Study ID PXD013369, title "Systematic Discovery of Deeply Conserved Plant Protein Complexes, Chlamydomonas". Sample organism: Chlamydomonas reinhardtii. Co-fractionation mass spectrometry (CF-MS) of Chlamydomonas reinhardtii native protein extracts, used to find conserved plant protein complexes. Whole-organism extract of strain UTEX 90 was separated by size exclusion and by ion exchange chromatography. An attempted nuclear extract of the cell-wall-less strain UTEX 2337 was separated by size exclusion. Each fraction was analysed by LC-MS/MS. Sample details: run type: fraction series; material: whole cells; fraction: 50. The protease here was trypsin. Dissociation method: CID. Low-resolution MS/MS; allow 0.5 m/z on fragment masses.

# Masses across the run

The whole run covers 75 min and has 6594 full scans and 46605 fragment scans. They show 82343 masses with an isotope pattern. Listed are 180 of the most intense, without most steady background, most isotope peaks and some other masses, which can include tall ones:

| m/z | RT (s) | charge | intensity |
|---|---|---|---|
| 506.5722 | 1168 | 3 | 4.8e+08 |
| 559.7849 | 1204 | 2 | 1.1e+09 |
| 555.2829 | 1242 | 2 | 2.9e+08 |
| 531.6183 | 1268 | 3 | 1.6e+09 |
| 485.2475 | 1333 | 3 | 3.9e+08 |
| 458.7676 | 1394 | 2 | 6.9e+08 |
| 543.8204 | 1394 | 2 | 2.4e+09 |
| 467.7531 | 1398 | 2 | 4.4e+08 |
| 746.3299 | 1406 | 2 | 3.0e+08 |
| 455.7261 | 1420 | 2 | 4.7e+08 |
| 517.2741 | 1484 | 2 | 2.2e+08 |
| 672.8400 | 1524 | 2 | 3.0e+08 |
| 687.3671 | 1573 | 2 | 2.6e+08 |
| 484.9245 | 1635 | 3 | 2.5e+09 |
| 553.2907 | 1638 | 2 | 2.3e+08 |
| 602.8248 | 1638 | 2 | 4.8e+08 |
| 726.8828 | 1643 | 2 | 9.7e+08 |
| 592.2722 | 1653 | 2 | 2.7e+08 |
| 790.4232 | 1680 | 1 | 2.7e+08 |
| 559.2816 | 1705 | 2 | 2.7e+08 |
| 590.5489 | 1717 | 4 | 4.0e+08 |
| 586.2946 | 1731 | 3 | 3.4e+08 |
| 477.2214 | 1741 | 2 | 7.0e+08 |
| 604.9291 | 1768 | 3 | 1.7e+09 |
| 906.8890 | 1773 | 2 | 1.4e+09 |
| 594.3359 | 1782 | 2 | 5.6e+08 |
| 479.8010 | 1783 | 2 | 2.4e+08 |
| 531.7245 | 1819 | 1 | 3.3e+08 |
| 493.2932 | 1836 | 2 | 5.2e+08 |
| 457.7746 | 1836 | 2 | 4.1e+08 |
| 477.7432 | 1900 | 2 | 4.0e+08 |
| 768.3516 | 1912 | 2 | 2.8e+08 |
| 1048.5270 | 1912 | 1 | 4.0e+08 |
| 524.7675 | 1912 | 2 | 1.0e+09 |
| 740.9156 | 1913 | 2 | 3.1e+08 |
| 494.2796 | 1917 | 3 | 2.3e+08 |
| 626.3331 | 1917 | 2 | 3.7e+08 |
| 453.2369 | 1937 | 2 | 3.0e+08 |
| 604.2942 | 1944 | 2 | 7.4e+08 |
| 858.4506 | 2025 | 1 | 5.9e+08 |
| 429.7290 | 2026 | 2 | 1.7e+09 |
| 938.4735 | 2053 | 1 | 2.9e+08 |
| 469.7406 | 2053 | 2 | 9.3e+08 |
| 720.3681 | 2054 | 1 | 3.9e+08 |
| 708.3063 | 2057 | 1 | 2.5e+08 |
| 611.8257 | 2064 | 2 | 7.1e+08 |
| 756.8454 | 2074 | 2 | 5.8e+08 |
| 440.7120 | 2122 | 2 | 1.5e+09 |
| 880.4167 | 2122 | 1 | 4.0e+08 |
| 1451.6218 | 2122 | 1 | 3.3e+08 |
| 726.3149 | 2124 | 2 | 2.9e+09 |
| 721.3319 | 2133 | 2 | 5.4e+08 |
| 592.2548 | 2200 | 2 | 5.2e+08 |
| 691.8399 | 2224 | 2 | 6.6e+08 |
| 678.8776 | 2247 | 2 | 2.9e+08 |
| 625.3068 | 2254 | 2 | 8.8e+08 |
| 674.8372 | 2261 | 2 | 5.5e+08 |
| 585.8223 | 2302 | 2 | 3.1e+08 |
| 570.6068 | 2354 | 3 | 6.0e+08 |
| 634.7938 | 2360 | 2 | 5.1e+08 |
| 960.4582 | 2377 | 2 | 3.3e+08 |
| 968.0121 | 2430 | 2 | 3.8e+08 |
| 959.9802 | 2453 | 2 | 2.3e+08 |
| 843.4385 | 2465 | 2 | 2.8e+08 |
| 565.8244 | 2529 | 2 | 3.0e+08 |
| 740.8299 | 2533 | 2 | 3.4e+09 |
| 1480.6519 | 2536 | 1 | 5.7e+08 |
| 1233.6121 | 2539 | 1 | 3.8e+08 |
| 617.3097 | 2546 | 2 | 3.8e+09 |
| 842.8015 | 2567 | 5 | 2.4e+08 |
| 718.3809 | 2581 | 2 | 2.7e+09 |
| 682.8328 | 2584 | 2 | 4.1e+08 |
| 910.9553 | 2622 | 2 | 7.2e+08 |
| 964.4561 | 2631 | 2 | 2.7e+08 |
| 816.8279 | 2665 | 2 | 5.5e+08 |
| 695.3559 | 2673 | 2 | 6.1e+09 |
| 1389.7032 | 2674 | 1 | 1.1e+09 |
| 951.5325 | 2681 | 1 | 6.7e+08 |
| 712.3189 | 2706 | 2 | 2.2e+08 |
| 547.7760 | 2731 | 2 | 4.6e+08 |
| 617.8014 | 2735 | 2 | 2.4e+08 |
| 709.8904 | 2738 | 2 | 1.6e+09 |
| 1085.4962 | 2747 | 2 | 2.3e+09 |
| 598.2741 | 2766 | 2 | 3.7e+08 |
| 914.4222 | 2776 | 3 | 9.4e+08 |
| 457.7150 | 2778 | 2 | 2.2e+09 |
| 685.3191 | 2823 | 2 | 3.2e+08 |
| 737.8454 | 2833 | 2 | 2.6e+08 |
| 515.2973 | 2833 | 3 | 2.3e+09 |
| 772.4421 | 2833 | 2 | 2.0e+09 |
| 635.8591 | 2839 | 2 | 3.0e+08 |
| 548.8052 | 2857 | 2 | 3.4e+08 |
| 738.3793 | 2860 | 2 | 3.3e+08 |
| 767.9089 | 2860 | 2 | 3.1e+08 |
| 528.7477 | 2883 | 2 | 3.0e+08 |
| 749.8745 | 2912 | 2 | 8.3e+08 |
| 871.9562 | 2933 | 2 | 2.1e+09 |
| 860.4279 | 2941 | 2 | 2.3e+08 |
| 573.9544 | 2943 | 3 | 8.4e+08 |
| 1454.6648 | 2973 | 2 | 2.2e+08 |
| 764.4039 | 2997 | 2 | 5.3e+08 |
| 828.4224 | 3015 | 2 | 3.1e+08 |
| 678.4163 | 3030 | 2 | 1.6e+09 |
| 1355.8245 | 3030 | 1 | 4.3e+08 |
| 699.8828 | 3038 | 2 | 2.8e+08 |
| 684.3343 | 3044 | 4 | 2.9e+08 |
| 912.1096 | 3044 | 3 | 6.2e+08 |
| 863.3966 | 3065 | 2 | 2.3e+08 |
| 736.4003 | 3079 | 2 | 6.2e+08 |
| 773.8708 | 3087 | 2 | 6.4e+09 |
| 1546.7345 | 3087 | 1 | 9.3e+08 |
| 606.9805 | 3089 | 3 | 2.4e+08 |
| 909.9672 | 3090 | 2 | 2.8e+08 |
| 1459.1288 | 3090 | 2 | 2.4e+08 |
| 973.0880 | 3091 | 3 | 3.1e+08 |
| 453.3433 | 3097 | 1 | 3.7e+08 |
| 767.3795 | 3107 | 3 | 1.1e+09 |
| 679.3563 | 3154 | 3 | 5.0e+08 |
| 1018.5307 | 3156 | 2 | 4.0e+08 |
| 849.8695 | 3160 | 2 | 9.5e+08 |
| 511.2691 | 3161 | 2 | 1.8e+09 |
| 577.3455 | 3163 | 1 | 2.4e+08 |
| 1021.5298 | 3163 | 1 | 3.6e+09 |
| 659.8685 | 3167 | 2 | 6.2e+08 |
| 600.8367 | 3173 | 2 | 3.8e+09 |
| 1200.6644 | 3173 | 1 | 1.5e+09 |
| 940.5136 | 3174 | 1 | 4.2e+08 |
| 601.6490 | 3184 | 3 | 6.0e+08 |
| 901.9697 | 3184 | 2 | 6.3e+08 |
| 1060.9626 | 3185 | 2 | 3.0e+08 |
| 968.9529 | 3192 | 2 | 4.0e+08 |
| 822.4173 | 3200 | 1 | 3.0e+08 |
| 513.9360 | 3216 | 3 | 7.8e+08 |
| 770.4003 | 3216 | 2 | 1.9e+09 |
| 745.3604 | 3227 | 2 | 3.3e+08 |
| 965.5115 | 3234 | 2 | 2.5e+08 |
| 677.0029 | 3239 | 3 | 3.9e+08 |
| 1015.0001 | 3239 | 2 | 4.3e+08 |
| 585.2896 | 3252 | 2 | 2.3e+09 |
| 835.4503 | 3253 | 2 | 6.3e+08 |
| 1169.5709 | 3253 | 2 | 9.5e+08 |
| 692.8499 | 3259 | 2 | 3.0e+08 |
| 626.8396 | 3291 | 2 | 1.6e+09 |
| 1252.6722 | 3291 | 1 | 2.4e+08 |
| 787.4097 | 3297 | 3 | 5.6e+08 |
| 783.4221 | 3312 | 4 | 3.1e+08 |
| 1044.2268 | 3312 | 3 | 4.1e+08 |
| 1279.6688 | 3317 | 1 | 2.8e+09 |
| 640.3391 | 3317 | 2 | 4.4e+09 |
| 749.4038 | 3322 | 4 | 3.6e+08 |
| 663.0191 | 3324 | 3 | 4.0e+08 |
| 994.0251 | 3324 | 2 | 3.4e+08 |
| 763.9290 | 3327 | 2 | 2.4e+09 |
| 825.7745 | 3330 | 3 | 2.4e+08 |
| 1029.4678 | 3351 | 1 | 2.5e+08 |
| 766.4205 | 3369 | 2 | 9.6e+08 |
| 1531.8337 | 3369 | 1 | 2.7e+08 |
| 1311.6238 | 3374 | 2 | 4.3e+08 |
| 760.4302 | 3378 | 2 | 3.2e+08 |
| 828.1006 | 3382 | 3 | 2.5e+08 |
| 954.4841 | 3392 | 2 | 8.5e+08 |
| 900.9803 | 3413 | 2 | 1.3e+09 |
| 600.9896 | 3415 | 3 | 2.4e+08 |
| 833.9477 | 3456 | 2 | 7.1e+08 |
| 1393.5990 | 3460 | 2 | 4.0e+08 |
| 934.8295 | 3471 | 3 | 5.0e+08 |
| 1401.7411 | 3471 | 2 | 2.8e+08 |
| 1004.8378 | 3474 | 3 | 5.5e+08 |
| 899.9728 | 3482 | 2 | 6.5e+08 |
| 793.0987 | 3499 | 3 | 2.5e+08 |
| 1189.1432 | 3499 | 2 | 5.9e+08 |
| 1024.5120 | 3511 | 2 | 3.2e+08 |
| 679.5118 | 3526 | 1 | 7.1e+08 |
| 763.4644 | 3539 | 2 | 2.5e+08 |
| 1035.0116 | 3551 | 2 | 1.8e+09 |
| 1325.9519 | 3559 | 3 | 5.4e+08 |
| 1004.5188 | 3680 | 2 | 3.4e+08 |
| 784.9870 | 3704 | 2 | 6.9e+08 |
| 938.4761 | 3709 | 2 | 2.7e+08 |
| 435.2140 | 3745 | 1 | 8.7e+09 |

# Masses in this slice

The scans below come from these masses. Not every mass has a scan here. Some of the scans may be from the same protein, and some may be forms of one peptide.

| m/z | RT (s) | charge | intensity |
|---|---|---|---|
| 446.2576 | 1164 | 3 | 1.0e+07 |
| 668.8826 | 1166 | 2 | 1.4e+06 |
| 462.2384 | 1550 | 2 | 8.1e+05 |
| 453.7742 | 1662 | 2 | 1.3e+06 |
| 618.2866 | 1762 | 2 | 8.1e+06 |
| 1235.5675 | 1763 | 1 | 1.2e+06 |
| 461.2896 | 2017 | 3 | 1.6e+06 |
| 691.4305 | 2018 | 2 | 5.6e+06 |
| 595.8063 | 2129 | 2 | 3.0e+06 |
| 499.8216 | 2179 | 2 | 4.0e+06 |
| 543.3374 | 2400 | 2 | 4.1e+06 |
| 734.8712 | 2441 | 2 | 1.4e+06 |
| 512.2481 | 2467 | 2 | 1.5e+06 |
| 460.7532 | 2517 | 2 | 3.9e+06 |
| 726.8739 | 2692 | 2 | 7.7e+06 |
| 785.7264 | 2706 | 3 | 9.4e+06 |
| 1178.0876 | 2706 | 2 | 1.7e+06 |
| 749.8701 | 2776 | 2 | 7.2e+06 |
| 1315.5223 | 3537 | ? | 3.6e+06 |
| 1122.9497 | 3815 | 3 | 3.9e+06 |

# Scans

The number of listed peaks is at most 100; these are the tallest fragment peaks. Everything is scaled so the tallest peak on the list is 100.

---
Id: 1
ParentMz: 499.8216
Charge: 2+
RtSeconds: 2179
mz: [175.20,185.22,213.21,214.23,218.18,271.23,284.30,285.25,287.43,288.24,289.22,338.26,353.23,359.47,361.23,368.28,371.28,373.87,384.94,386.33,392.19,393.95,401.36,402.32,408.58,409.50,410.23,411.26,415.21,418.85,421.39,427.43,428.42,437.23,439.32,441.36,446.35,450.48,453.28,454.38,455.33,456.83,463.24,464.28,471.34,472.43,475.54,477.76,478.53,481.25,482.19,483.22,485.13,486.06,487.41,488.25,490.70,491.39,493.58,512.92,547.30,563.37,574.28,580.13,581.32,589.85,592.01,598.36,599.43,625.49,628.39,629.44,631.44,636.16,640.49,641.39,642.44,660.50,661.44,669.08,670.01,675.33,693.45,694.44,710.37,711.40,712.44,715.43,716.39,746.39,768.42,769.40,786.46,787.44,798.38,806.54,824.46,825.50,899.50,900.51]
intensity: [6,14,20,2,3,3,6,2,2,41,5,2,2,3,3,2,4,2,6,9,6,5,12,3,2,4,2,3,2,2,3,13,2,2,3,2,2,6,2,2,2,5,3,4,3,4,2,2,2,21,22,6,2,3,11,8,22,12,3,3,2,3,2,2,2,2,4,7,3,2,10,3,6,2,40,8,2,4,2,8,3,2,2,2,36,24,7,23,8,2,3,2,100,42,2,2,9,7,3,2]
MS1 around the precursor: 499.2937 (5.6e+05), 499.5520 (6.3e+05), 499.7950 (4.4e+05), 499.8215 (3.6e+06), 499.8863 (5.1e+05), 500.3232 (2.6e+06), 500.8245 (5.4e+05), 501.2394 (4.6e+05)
Peak identities: 175.20 [y1]; 288.24 [y2]; 401.36 [y3]; 628.39 [y5]; 715.43 [y6]; 786.46 [y7]; 899.50 [y8]; 213.21 [b2]; 284.30 [b3]; 371.28 [b4]; 598.36 [b6]; 824.46 [b8]; 768.42 [y7-H2O]; 353.23 [b4-H2O]; 481.25 [b5-H2O]; 482.19 [b5-NH3]; 185.22 [a2]; 490.70 [precursor-H2O²⁺]; 402.32 [y3+i]; 599.43 [b6+i]; 629.44 [y5+i]; 716.39 [y6+i]; 787.44 [y7+i]; 900.51 [y8+i]
Top hit: VLASQVLIR [very strong, 99%]
Source protein: Flagellar associated protein (CHLRE_12g544450v5, A0A2K3D6N5)

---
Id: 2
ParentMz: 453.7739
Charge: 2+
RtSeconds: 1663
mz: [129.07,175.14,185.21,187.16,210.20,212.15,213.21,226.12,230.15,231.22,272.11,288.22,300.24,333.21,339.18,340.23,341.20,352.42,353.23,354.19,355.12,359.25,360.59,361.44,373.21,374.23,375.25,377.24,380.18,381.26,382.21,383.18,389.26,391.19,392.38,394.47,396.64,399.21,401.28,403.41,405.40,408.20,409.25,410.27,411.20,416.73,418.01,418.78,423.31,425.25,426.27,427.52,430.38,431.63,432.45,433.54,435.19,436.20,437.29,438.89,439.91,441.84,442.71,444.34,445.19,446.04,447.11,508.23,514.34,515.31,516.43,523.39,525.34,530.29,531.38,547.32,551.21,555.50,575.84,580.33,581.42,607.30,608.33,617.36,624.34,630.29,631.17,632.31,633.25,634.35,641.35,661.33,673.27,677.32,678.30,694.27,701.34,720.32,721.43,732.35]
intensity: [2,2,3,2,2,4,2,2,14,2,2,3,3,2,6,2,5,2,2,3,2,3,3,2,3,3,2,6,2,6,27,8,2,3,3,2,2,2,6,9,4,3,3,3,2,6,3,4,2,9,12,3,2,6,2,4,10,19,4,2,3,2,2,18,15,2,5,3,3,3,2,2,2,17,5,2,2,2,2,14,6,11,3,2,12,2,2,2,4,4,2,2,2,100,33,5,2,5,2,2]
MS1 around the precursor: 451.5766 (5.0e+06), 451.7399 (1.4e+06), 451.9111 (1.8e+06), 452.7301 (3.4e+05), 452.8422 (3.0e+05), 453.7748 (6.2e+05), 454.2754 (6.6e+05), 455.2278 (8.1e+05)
Peak identities: 175.14 [y1]; 288.22 [y2]; 401.28 [y3]; 530.29 [y4]; 677.32 [y5]; 403.41 [y6²⁺]; 230.15 [b2]; 377.24 [b3]; 732.35 [b6]; 212.15 [b2-H2O]; 359.25 [b3-H2O]; 531.38 [y4+i]; 678.30 [y5+i]
Top hit: TKFELLR [very strong, 99%]
Source protein: Coenzyme Q-binding protein COQ10 START domain-containing protein (CHLRE_13g566750v5, A0A2K3CZD3)

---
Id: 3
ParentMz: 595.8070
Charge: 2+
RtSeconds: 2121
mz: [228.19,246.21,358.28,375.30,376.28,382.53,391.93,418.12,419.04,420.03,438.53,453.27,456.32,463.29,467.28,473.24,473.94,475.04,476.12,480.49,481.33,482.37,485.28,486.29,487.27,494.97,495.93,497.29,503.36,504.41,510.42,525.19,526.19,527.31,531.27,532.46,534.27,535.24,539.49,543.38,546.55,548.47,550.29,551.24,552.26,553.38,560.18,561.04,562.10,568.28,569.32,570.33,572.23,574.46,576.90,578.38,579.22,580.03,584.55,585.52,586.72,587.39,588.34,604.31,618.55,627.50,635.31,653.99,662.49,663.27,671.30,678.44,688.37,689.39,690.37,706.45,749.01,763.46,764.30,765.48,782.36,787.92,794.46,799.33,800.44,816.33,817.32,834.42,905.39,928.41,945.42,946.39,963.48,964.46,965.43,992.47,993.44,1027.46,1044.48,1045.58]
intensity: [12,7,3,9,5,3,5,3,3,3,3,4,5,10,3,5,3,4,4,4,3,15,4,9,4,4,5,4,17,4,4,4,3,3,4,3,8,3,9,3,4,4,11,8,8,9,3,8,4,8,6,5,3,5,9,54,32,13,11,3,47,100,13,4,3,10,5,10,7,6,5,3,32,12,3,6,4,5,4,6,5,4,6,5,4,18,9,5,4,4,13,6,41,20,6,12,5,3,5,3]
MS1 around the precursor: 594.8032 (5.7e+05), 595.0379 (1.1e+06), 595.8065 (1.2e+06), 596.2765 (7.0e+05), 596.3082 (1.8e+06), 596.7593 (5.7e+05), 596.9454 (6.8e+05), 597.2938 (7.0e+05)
Peak identities: 246.21 [y2]; 587.39 [y5]; 688.37 [y6]; 816.33 [y7]; 963.48 [y8]; 482.37 [y8²⁺]; 539.49 [y9²⁺]; 228.19 [b2]; 375.30 [b3]; 503.36 [b4]; 604.31 [b5]; 945.42 [b8]; 1044.48 [b9]; 358.28 [b3-NH3]; 485.28 [b4-H2O]; 486.29 [b4-NH3]; 928.41 [b8-NH3]; 1027.46 [b9-NH3]; 586.72 [precursor-H2O²⁺]; 504.41 [b4+i]; 588.34 [y5+i]; 689.39 [y6+i]; 817.32 [y7+i]; 964.46 [y8+i]; 1045.58 [b9+i]
Top hit: LNFQTPEDVK [very strong, 99%]
Source protein: Flagellar associated protein (CHLRE_12g544450v5, A0A2K3D6N5)

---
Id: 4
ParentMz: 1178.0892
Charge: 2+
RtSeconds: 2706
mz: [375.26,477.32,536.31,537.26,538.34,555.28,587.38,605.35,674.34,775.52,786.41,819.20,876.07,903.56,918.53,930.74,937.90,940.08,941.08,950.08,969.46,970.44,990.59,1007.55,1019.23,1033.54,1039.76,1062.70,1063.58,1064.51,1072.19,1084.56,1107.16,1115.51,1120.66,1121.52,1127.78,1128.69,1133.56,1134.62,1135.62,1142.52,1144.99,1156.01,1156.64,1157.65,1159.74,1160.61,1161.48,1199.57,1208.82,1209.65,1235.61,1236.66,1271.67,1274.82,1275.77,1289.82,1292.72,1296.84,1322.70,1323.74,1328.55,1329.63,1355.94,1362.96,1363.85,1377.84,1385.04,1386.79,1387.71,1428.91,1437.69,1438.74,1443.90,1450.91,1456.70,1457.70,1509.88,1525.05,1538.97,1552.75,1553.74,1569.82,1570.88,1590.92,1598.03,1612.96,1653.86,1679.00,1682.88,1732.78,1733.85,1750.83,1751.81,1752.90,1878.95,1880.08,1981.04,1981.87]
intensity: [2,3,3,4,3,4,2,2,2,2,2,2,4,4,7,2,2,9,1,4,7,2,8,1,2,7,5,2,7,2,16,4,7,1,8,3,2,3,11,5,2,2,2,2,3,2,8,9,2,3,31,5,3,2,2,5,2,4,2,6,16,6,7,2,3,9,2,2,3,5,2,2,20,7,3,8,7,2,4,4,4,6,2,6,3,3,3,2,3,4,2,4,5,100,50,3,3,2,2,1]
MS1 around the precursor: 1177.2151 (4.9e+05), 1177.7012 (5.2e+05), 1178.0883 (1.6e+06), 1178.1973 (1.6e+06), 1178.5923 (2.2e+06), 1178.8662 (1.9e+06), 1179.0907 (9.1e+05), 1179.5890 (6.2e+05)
Peak identities: 375.26 [y3]; 674.34 [y5]; 903.56 [y7]; 1063.58 [y8]; 1134.62 [y9]; 1235.61 [y10]; 1322.70 [y11]; 1437.69 [y12]; 1750.83 [y15]; 876.07 [y15²⁺]; 1878.95 [y16]; 940.08 [y16²⁺]; 990.59 [y17²⁺]; 1072.19 [y18²⁺]; 1128.69 [y19²⁺]; 477.32 [b4]; 605.35 [b5]; 918.53 [b8]; 1033.54 [b9]; 1120.66 [b10]; 1292.72 [b12]; 1981.04 [b17]; 1732.78 [y15-H2O]; 587.38 [b5-H2O]; 1064.51 [y8+i]; 1121.52 [b10+i]; 1135.62 [y9+i]; 1236.66 [y10+i]; 1323.74 [y11+i]; 1438.74 [y12+i]; 1751.81 [y15+i]; 1880.08 [y16+i]; 1981.87 [b17+i]
Top hit: VLYTKPTDDSTAC(cam)QTWLTVR [very strong, 99%]
Source protein: Flagellar associated protein (CHLRE_12g544450v5, A0A2K3D6N5)

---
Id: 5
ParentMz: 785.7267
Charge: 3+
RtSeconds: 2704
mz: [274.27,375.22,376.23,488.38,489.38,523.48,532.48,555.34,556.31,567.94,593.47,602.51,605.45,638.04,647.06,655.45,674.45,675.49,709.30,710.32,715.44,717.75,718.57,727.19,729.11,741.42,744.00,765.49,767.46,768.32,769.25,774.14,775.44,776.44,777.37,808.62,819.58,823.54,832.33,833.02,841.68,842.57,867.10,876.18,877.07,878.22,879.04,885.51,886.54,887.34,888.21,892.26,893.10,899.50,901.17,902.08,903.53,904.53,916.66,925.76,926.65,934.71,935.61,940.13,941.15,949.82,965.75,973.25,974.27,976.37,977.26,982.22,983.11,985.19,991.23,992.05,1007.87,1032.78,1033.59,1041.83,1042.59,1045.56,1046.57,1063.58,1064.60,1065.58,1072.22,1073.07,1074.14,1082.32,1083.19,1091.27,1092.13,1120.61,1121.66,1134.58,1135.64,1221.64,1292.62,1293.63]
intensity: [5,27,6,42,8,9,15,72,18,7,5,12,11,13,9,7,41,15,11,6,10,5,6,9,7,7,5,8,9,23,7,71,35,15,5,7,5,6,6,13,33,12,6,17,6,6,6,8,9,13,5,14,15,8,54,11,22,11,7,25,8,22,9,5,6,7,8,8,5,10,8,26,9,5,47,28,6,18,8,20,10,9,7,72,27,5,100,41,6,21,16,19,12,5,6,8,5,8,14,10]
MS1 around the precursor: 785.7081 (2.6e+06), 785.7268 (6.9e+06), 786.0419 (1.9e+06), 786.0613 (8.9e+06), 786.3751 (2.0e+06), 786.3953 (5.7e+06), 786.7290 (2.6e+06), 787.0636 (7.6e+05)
The same neutral mass as scan 4, in a different charge state and at about the same time. The peaks in common include that scan's y3, y5, y7, y8, y9, y15²⁺, y16²⁺ and y18²⁺.
Peak identities: 274.27 [y2]; 375.22 [y3]; 488.38 [y4]; 674.45 [y5]; 775.44 [y6]; 903.53 [y7]; 1063.58 [y8]; 532.48 [y8²⁺]; 1134.58 [y9]; 567.94 [y9²⁺]; 876.18 [y15²⁺]; 940.13 [y16²⁺]; 1072.22 [y18²⁺]; 605.45 [b5]; 1120.61 [b10]; 1221.64 [b11]; 1292.62 [b12]; 647.06 [b12²⁺]; 727.19 [b13²⁺]; 841.68 [b15²⁺]; 934.71 [b16²⁺]; 991.23 [b17²⁺]; 1041.83 [b18²⁺]; 1091.27 [b19²⁺]; 885.51 [y7-H2O]; 886.54 [y7-NH3]; 1045.56 [y8-H2O]; 602.51 [b11-H2O²⁺]; 638.04 [b12-H2O²⁺]; 489.38 [y4+i]; 675.49 [y5+i]; 776.44 [y6+i]; 904.53 [y7+i]; 1064.60 [y8+i]; 1135.64 [y9+i]; 1293.63 [b12+i]
Top hit: VLYTKPTDDSTAC(cam)QTWLTVR [very strong, 99%]
Source protein: Flagellar associated protein (CHLRE_12g544450v5, A0A2K3D6N5)

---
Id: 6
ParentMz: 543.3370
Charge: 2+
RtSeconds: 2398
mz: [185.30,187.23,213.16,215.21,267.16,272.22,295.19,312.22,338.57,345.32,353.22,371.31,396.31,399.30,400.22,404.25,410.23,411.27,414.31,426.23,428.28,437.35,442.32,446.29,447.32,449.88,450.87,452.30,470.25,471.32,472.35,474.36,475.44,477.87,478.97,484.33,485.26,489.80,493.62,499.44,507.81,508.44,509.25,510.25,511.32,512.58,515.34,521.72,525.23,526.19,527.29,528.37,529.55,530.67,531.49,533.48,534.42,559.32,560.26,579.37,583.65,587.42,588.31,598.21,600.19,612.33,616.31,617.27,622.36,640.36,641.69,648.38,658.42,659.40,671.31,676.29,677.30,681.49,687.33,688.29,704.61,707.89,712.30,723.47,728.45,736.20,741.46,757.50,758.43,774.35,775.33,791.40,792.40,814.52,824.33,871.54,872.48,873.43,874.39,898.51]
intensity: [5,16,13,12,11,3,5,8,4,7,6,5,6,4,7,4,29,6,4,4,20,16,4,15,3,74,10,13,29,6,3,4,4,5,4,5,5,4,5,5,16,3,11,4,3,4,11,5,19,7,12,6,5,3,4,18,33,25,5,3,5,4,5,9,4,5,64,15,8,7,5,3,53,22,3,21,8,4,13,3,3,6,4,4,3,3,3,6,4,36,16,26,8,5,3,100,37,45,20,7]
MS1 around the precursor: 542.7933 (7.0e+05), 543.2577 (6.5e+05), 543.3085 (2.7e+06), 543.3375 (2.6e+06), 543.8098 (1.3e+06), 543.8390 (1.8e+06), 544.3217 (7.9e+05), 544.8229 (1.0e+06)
Peak identities: 345.32 [y3]; 446.29 [y4]; 559.32 [y5]; 658.42 [y6]; 757.50 [y7]; 814.52 [y8]; 871.54 [y9]; 215.21 [b2]; 272.22 [b3]; 428.28 [b5]; 527.29 [b6]; 741.46 [b8]; 410.23 [b5-H2O]; 509.25 [b6-H2O]; 622.36 [b7-H2O]; 723.47 [b8-H2O]; 187.23 [a2]; 534.42 [precursor-H2O²⁺]; 411.27 [b5-H2O+i]; 447.32 [y4+i]; 510.25 [b6-H2O+i]; 560.26 [y5+i]; 659.40 [y6+i]; 758.43 [y7+i]; 872.48 [y9+i]
Top hit: TIGGVVITVAR [very strong, 99%]
Source protein: Flagellar associated protein (CHLRE_12g544450v5, A0A2K3D6N5)

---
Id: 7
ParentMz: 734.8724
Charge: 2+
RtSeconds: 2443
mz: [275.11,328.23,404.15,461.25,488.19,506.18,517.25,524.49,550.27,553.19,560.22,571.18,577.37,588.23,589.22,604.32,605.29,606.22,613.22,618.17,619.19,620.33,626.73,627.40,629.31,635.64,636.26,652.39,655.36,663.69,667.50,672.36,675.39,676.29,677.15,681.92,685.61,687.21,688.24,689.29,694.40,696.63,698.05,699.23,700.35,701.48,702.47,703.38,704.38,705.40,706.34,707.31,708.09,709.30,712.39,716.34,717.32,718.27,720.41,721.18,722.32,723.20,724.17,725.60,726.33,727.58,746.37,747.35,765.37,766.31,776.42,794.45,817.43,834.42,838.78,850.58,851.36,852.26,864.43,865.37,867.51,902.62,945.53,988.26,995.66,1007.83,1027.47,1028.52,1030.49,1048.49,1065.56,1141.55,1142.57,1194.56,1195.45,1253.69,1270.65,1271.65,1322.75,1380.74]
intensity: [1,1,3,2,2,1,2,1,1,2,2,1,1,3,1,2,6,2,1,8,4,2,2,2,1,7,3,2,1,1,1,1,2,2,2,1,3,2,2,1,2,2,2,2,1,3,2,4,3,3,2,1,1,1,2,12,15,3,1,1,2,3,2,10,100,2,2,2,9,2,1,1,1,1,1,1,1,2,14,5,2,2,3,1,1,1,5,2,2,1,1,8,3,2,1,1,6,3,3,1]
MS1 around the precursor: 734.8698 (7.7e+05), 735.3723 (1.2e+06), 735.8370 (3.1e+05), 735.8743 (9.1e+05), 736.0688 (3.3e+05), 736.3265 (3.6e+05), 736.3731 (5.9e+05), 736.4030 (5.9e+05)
Peak identities: 404.15 [y4]; 765.37 [y7]; 864.43 [y8]; 1027.47 [y9]; 1141.55 [y10]; 1270.65 [y11]; 605.29 [b5]; 704.38 [b6]; 1194.56 [b10]; 1322.75 [b12]; 588.23 [b5-NH3]; 726.33 [precursor-H2O²⁺]; 589.22 [b5-NH3+i]; 606.22 [b5+i]; 766.31 [y7+i]; 865.37 [y8+i]; 1028.52 [y9+i]; 1142.57 [y10+i]; 1195.45 [b10+i]; 1271.65 [y11+i]
Top hit: VVENYVM(ox)TIEGAK [very strong, 99%]
Source protein: Flagellar associated protein (CHLRE_12g544450v5, A0A2K3D6N5)

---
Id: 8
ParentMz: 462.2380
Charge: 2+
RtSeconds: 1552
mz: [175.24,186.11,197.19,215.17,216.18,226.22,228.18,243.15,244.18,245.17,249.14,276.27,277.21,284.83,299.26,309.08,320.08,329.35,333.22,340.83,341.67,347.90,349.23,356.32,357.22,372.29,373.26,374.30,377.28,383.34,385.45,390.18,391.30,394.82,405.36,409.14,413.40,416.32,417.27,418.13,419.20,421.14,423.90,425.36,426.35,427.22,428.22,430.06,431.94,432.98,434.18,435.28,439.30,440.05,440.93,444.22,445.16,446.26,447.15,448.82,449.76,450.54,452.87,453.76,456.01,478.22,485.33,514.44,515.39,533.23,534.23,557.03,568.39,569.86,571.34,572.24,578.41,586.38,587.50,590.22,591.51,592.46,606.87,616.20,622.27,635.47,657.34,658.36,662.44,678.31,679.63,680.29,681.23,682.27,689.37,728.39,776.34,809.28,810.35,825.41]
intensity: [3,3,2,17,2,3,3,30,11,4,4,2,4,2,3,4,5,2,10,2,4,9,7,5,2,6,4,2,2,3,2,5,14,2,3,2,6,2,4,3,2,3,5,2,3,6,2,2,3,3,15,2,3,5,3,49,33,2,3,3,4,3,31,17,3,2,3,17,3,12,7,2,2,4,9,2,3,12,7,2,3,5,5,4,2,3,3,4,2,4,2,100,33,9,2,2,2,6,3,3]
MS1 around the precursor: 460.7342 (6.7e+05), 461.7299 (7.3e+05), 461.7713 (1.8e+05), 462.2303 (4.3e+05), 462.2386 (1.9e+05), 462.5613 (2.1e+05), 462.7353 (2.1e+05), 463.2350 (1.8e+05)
Peak identities: -
Top hit: no peptide assigned

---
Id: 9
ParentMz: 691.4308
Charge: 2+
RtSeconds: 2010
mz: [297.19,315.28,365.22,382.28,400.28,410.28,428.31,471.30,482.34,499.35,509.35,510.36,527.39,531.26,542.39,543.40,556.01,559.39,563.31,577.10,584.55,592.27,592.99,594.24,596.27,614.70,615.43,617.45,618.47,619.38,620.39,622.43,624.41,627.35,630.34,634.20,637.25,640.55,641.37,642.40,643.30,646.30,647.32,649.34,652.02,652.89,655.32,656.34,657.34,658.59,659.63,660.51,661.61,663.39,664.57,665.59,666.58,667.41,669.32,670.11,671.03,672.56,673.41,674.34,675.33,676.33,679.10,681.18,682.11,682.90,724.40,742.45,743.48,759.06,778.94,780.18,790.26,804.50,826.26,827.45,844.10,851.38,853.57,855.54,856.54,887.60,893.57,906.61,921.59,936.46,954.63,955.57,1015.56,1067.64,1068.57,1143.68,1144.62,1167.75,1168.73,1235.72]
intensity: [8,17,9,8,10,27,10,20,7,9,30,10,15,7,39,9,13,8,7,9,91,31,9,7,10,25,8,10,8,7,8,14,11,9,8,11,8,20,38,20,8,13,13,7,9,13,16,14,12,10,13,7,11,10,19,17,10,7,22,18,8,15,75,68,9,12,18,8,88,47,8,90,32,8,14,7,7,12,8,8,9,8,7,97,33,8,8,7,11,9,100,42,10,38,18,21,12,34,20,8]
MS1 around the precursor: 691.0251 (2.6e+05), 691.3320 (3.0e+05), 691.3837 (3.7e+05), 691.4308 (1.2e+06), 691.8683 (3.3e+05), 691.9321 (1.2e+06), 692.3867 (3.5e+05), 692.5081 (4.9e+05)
Against scan 6, this peptide measures about 296.19 Da heavier. Moved by the same mass: scan 6's y3 to 641.37 (y6 here), y4 to 742.45 (y7 here), y5 to 855.54 (y8 here), y6 to 954.63 (y9 here), y9 to 1167.75 (y12 here).
Peak identities: 315.28 [y3]; 471.30 [y4]; 542.39 [y5]; 641.37 [y6]; 742.45 [y7]; 855.54 [y8]; 954.63 [y9]; 556.01 [y11²⁺]; 1167.75 [y12]; 584.55 [y12²⁺]; 1067.64 [b11]; 1235.72 [b13]; 297.19 [y3-H2O]; 624.41 [y6-NH3]; 410.28 [b5-H2O]; 509.35 [b6-H2O]; 622.43 [b7-H2O]; 893.57 [b10-H2O]; 400.28 [a5]; 499.35 [a6]; 428.31 [b5 or y8²⁺]; 527.39 [b6 or y10²⁺]; 682.11 [precursor-H2O²⁺]; 510.36 [b6-H2O+i]; 543.40 [y5+i]; 642.40 [y6+i]; 743.48 [y7+i]; 856.54 [y8+i]; 955.57 [y9+i]; 1068.57 [b11+i]; 1168.73 [y12+i]
Top hit: TIGGVVITVARPAK [very strong, 99%]
Source protein: Flagellar associated protein (CHLRE_12g544450v5, A0A2K3D6N5)

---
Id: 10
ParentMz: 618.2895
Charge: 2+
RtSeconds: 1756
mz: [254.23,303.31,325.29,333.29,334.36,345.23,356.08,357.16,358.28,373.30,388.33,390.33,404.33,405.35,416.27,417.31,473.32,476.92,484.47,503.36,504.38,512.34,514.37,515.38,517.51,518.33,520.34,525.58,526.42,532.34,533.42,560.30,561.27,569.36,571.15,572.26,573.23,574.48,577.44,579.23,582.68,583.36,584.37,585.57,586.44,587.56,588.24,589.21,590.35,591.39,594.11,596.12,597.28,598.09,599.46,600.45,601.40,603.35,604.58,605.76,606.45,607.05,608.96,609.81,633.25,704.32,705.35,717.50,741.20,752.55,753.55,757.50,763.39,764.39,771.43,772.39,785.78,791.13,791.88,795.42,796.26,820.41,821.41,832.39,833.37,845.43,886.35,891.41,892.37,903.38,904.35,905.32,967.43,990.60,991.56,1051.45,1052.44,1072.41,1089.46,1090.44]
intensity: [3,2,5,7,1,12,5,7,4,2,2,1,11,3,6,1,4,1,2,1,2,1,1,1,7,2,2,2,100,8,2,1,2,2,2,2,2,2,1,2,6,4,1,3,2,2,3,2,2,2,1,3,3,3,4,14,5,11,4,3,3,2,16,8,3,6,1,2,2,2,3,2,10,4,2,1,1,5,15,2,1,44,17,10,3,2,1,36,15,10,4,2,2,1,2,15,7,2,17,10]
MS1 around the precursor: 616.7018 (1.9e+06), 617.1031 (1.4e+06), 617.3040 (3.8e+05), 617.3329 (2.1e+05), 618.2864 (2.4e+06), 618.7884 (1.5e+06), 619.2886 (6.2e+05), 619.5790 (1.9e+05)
Peak identities: 333.29 [y2]; 404.33 [y3]; 532.34 [y4]; 603.35 [y5]; 763.39 [y6]; 820.41 [y7]; 891.41 [y8]; 1051.45 [y9]; 526.42 [y9²⁺]; 345.23 [b3]; 416.27 [b4]; 473.32 [b5]; 633.25 [b6]; 704.32 [b7]; 832.39 [b8]; 903.38 [b9]; 1089.46 [b10]; 405.35 [y3+i]; 417.31 [b4+i]; 533.42 [y4+i]; 705.35 [b7+i]; 764.39 [y6+i]; 821.41 [y7+i]; 833.37 [b8+i]; 892.37 [y8+i]; 904.35 [b9+i]; 1052.44 [y9+i]; 1090.44 [b10+i]
Top hit: ALC(cam)AGC(cam)AQAWK [very strong, 99%]
Source protein: Flagellar associated protein (CHLRE_12g544450v5, A0A2K3D6N5)

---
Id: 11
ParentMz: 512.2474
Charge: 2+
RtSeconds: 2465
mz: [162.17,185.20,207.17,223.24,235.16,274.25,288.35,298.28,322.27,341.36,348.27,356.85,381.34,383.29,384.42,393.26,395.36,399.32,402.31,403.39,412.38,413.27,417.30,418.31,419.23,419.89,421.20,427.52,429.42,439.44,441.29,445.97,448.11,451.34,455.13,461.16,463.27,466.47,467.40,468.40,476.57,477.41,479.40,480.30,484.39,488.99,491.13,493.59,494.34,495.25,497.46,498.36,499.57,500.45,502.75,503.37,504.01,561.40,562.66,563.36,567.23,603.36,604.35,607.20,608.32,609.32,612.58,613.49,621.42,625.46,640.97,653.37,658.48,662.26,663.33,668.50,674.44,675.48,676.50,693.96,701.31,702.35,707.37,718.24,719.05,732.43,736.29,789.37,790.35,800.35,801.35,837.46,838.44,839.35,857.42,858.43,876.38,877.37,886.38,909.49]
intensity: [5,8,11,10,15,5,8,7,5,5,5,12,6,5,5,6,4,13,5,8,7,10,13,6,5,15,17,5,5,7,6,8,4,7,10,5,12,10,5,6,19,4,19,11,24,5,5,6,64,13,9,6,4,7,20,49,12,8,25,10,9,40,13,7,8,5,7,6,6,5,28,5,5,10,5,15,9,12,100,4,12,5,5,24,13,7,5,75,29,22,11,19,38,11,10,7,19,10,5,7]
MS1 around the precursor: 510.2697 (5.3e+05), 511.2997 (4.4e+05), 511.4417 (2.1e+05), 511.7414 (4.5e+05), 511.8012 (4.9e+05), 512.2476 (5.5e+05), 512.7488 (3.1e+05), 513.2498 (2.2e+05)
Peak identities: 288.35 [y2]; 417.30 [y3]; 603.36 [y4]; 732.43 [y5]; 789.37 [y6]; 876.38 [y7]; 235.16 [b2]; 421.20 [b4]; 607.20 [b5]; 736.29 [b6]; 718.24 [b6-H2O]; 207.17 [a2]; 503.37 [precursor-H2O²⁺]; 604.35 [y4+i]; 719.05 [b6-H2O+i]; 790.35 [y6+i]; 877.37 [y7+i]
Top hit: FSGEWELR [very strong, 99%]
Source protein: Coenzyme Q-binding protein COQ10 START domain-containing protein (CHLRE_13g566750v5, A0A2K3CZD3)

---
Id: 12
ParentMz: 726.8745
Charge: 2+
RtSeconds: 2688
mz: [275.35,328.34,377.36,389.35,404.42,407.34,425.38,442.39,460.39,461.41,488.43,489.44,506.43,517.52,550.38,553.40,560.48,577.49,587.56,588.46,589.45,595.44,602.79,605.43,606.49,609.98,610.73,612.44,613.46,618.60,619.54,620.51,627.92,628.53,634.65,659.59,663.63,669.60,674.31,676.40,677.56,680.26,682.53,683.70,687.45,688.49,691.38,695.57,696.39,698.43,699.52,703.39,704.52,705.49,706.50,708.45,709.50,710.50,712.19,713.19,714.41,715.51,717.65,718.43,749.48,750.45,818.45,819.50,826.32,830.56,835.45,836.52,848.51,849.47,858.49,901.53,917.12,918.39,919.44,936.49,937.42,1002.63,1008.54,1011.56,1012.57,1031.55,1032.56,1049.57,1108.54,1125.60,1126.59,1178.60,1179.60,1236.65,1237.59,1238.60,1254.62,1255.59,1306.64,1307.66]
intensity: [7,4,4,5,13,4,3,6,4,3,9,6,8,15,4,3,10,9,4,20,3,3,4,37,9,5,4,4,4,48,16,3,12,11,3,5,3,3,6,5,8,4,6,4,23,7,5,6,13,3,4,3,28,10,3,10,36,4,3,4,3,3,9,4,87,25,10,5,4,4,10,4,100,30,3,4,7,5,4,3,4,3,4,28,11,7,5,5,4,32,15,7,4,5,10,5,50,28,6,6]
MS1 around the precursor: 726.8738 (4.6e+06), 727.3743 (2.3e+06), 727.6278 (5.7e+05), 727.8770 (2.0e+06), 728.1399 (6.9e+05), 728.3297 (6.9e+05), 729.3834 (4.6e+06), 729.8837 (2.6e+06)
Relative to scan 7, this peptide measures about 16.00 Da lighter. Shared peaks include scan 7's b5, b6 and y4. Shifted by that mass: scan 7's b10 to 1178.60, b12 to 1306.64, y7 to 749.48, y8 to 848.51, y9 to 1011.56.
Peak identities: 275.35 [y3]; 404.42 [y4]; 517.52 [y5]; 618.60 [y6]; 749.48 [y7]; 848.51 [y8]; 1011.56 [y9]; 1125.60 [y10]; 1254.62 [y11]; 627.92 [y11²⁺]; 677.56 [y12²⁺]; 328.34 [b3]; 442.39 [b4]; 605.43 [b5]; 704.52 [b6]; 835.45 [b7]; 936.49 [b8]; 1049.57 [b9]; 1178.60 [b10]; 1306.64 [b12]; 830.56 [y8-H2O]; 1236.65 [y11-H2O]; 1237.59 [y11-NH3]; 425.38 [b4-NH3]; 588.46 [b5-NH3]; 687.45 [b6-NH3]; 818.45 [b7-NH3]; 1031.55 [b9-H2O]; 577.49 [a5]; 589.45 [b5-NH3+i]; 606.49 [b5+i]; 619.54 [y6+i]; 688.49 [b6-NH3+i]; 705.49 [b6+i]; 750.45 [y7+i]; 819.50 [b7-NH3+i]; 836.52 [b7+i]; 849.47 [y8+i]; 1012.57 [y9+i]; 1126.59 [y10+i]; 1179.60 [b10+i]; 1238.60 [y11-NH3+i]; 1255.59 [y11+i]; 1307.66 [b12+i]
Top hit: VVENYVMTIEGAK [very strong, 99%]
Source protein: Flagellar associated protein (CHLRE_12g544450v5, A0A2K3D6N5)

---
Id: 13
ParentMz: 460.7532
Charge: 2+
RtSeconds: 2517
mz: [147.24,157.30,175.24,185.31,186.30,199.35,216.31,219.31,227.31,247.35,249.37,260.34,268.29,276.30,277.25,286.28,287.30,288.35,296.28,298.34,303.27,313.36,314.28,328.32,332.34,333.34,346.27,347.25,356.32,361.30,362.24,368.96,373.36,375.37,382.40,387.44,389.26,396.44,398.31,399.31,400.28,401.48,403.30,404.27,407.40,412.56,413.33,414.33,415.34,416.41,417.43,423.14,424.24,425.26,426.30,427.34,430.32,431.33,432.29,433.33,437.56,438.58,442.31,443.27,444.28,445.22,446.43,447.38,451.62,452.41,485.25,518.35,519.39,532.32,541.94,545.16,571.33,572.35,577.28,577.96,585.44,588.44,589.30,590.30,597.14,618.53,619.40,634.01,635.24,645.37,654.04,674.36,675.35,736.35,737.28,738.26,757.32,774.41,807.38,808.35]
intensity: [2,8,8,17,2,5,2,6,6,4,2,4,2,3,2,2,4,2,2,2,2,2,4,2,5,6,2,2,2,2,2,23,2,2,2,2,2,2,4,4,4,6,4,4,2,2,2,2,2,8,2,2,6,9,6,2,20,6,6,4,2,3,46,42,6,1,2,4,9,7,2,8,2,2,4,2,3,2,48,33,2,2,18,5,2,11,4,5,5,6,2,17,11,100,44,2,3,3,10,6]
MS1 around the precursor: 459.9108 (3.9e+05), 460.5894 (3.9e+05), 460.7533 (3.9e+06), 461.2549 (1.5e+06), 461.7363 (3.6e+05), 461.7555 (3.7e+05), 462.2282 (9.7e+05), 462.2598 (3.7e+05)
Peak identities: 333.34 [y2]; 518.35 [y4]; 589.30 [y5]; 736.35 [y6]; 368.96 [y6²⁺]; 807.38 [y7]; 185.31 [b2]; 332.34 [b3]; 403.30 [b4]; 774.41 [b7]; 314.28 [b3-H2O]; 757.32 [b7-NH3]; 157.30 [a2]; 451.62 [precursor-H2O²⁺]; 519.39 [y4+i]; 590.30 [y5+i]; 737.28 [y6+i]; 808.35 [y7+i]
Top hit: LAFANAWK [very strong, 99%]
Source protein: Flagellar associated protein (CHLRE_12g544450v5, A0A2K3D6N5)

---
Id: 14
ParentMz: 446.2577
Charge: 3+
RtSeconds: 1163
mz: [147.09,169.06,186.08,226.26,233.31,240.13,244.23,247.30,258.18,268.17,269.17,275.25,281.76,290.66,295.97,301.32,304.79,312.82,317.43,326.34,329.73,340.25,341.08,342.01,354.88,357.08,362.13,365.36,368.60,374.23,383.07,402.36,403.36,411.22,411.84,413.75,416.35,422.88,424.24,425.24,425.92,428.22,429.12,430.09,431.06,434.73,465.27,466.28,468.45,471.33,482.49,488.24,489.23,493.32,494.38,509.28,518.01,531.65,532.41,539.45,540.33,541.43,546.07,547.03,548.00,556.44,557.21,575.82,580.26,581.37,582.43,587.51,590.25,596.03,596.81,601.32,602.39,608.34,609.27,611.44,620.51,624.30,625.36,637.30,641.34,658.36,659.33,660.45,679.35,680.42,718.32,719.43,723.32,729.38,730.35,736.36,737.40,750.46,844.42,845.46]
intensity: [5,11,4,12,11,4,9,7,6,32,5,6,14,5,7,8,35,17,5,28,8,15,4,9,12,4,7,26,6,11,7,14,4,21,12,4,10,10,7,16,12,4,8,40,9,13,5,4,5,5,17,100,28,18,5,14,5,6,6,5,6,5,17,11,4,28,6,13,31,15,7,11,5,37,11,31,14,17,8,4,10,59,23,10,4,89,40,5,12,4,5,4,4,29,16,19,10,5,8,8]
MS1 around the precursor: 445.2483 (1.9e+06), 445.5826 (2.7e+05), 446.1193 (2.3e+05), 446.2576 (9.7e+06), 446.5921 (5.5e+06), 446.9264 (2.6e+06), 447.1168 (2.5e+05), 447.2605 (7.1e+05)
Peak identities: 147.09 [y1]; 374.23 [y3]; 488.24 [y4]; 601.32 [y5]; 658.36 [y6]; 329.73 [y6²⁺]; 729.38 [y7]; 365.36 [y7²⁺]; 844.42 [y8]; 422.88 [y8²⁺]; 556.44 [y11²⁺]; 620.51 [y12²⁺]; 226.26 [b2]; 493.32 [b5]; 608.34 [b6]; 304.79 [b6²⁺]; 679.35 [b7]; 340.25 [b7²⁺]; 736.36 [b8]; 425.24 [b9²⁺]; 482.49 [b10²⁺]; 596.03 [b12²⁺]; 590.25 [b6-H2O]; 718.32 [b8-H2O]; 416.35 [b9-H2O²⁺]; 489.23 [y4+i]; 494.38 [b5+i]; 602.39 [y5+i]; 609.27 [b6+i]; 659.33 [y6+i]; 680.42 [b7+i]; 730.35 [y7+i]; 737.40 [b8+i]
Top hit: PKPAVDAGINVQK [strong, 90%] or YLDTSRLLSLR [very weak, 5%]
Source protein: formate C-acetyltransferase (CHLRE_01g044800v5, A0A2K3E7P1)

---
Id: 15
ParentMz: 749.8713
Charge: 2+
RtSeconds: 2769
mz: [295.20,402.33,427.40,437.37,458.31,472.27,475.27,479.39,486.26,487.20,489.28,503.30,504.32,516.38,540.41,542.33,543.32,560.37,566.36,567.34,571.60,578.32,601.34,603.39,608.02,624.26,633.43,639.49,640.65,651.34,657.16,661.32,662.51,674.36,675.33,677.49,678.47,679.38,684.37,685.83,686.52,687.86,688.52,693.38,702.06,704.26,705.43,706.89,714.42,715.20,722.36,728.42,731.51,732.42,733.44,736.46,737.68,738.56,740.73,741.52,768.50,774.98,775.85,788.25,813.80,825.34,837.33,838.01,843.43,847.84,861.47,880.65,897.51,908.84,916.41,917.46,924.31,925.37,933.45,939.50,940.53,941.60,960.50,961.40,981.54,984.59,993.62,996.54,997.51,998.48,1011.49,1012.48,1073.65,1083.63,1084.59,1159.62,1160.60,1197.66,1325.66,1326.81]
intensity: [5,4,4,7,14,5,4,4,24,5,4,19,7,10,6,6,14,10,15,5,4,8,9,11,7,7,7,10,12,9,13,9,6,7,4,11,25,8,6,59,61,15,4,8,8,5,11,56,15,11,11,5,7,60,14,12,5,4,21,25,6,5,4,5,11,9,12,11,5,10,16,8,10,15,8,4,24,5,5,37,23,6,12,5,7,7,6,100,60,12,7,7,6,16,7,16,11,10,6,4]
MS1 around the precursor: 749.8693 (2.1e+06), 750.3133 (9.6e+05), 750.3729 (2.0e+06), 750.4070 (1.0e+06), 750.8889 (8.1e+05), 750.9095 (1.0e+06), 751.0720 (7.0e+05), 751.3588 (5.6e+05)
Peak identities: 437.37 [y3]; 566.36 [y4]; 679.38 [y5]; 939.50 [y7]; 996.54 [y8]; 1159.62 [y9]; 685.83 [y11²⁺]; 714.42 [y12²⁺]; 503.30 [b5]; 560.37 [b6]; 933.45 [b9]; 486.26 [b5-NH3]; 542.33 [b6-H2O]; 543.32 [b6-NH3]; 916.41 [b9-NH3]; 475.27 [a5]; 487.20 [b5-NH3+i]; 504.32 [b5+i]; 567.34 [y4+i]; 917.46 [b9-NH3+i]; 940.53 [y7+i]; 997.51 [y8+i]; 1160.60 [y9+i]
Top hit: AGPNYGPYIEYVR [very strong, 99%]
Source protein: Flagellar associated protein (CHLRE_12g544450v5, A0A2K3D6N5)

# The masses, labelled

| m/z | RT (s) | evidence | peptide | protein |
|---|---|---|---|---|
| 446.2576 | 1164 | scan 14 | PKPAVDAGINVQK | formate C-acetyltransferase (A0A2K3E7P1) |
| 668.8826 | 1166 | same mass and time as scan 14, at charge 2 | PKPAVDAGINVQK | formate C-acetyltransferase (A0A2K3E7P1) |
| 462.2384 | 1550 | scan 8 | unknown | - |
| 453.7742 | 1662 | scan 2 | TKFELLR | Coenzyme Q-binding protein COQ10 START domain-containing protein (A0A2K3CZD3) |
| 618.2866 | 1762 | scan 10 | ALC(cam)AGC(cam)AQAWK | Flagellar associated protein (A0A2K3D6N5) |
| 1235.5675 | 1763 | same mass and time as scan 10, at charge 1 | ALC(cam)AGC(cam)AQAWK | Flagellar associated protein (A0A2K3D6N5) |
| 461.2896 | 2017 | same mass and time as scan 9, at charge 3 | TIGGVVITVARPAK | Flagellar associated protein (A0A2K3D6N5) |
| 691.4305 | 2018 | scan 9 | TIGGVVITVARPAK | Flagellar associated protein (A0A2K3D6N5) |
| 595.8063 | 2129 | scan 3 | LNFQTPEDVK | Flagellar associated protein (A0A2K3D6N5) |
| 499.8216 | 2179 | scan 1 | VLASQVLIR | Flagellar associated protein (A0A2K3D6N5) |
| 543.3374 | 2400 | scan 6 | TIGGVVITVAR | Flagellar associated protein (A0A2K3D6N5) |
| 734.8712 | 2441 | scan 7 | VVENYVM(ox)TIEGAK | Flagellar associated protein (A0A2K3D6N5) |
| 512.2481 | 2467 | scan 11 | FSGEWELR | Coenzyme Q-binding protein COQ10 START domain-containing protein (A0A2K3CZD3) |
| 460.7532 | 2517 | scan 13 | LAFANAWK | Flagellar associated protein (A0A2K3D6N5) |
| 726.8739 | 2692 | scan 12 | VVENYVMTIEGAK | Flagellar associated protein (A0A2K3D6N5) |
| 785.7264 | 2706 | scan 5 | VLYTKPTDDSTAC(cam)QTWLTVR | Flagellar associated protein (A0A2K3D6N5) |
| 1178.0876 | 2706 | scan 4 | VLYTKPTDDSTAC(cam)QTWLTVR | Flagellar associated protein (A0A2K3D6N5) |
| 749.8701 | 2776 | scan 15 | AGPNYGPYIEYVR | Flagellar associated protein (A0A2K3D6N5) |
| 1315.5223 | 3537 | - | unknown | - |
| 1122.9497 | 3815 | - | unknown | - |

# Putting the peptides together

- Scans 1, 3, 4, 5, 6, 7, 9, 10, 12, 13 and 15: 9 peptides of Flagellar associated protein (CHLRE_12g544450v5, A0A2K3D6N5). These scans cover residues 320-342, 350-366, 621-631, 686-705 and 734-760 of its 784 residues.
- Scans 2 and 11: 2 peptides of Coenzyme Q-binding protein COQ10 START domain-containing protein (CHLRE_13g566750v5, A0A2K3CZD3). These scans cover residues 149-155 and 162-169 of its 335 residues.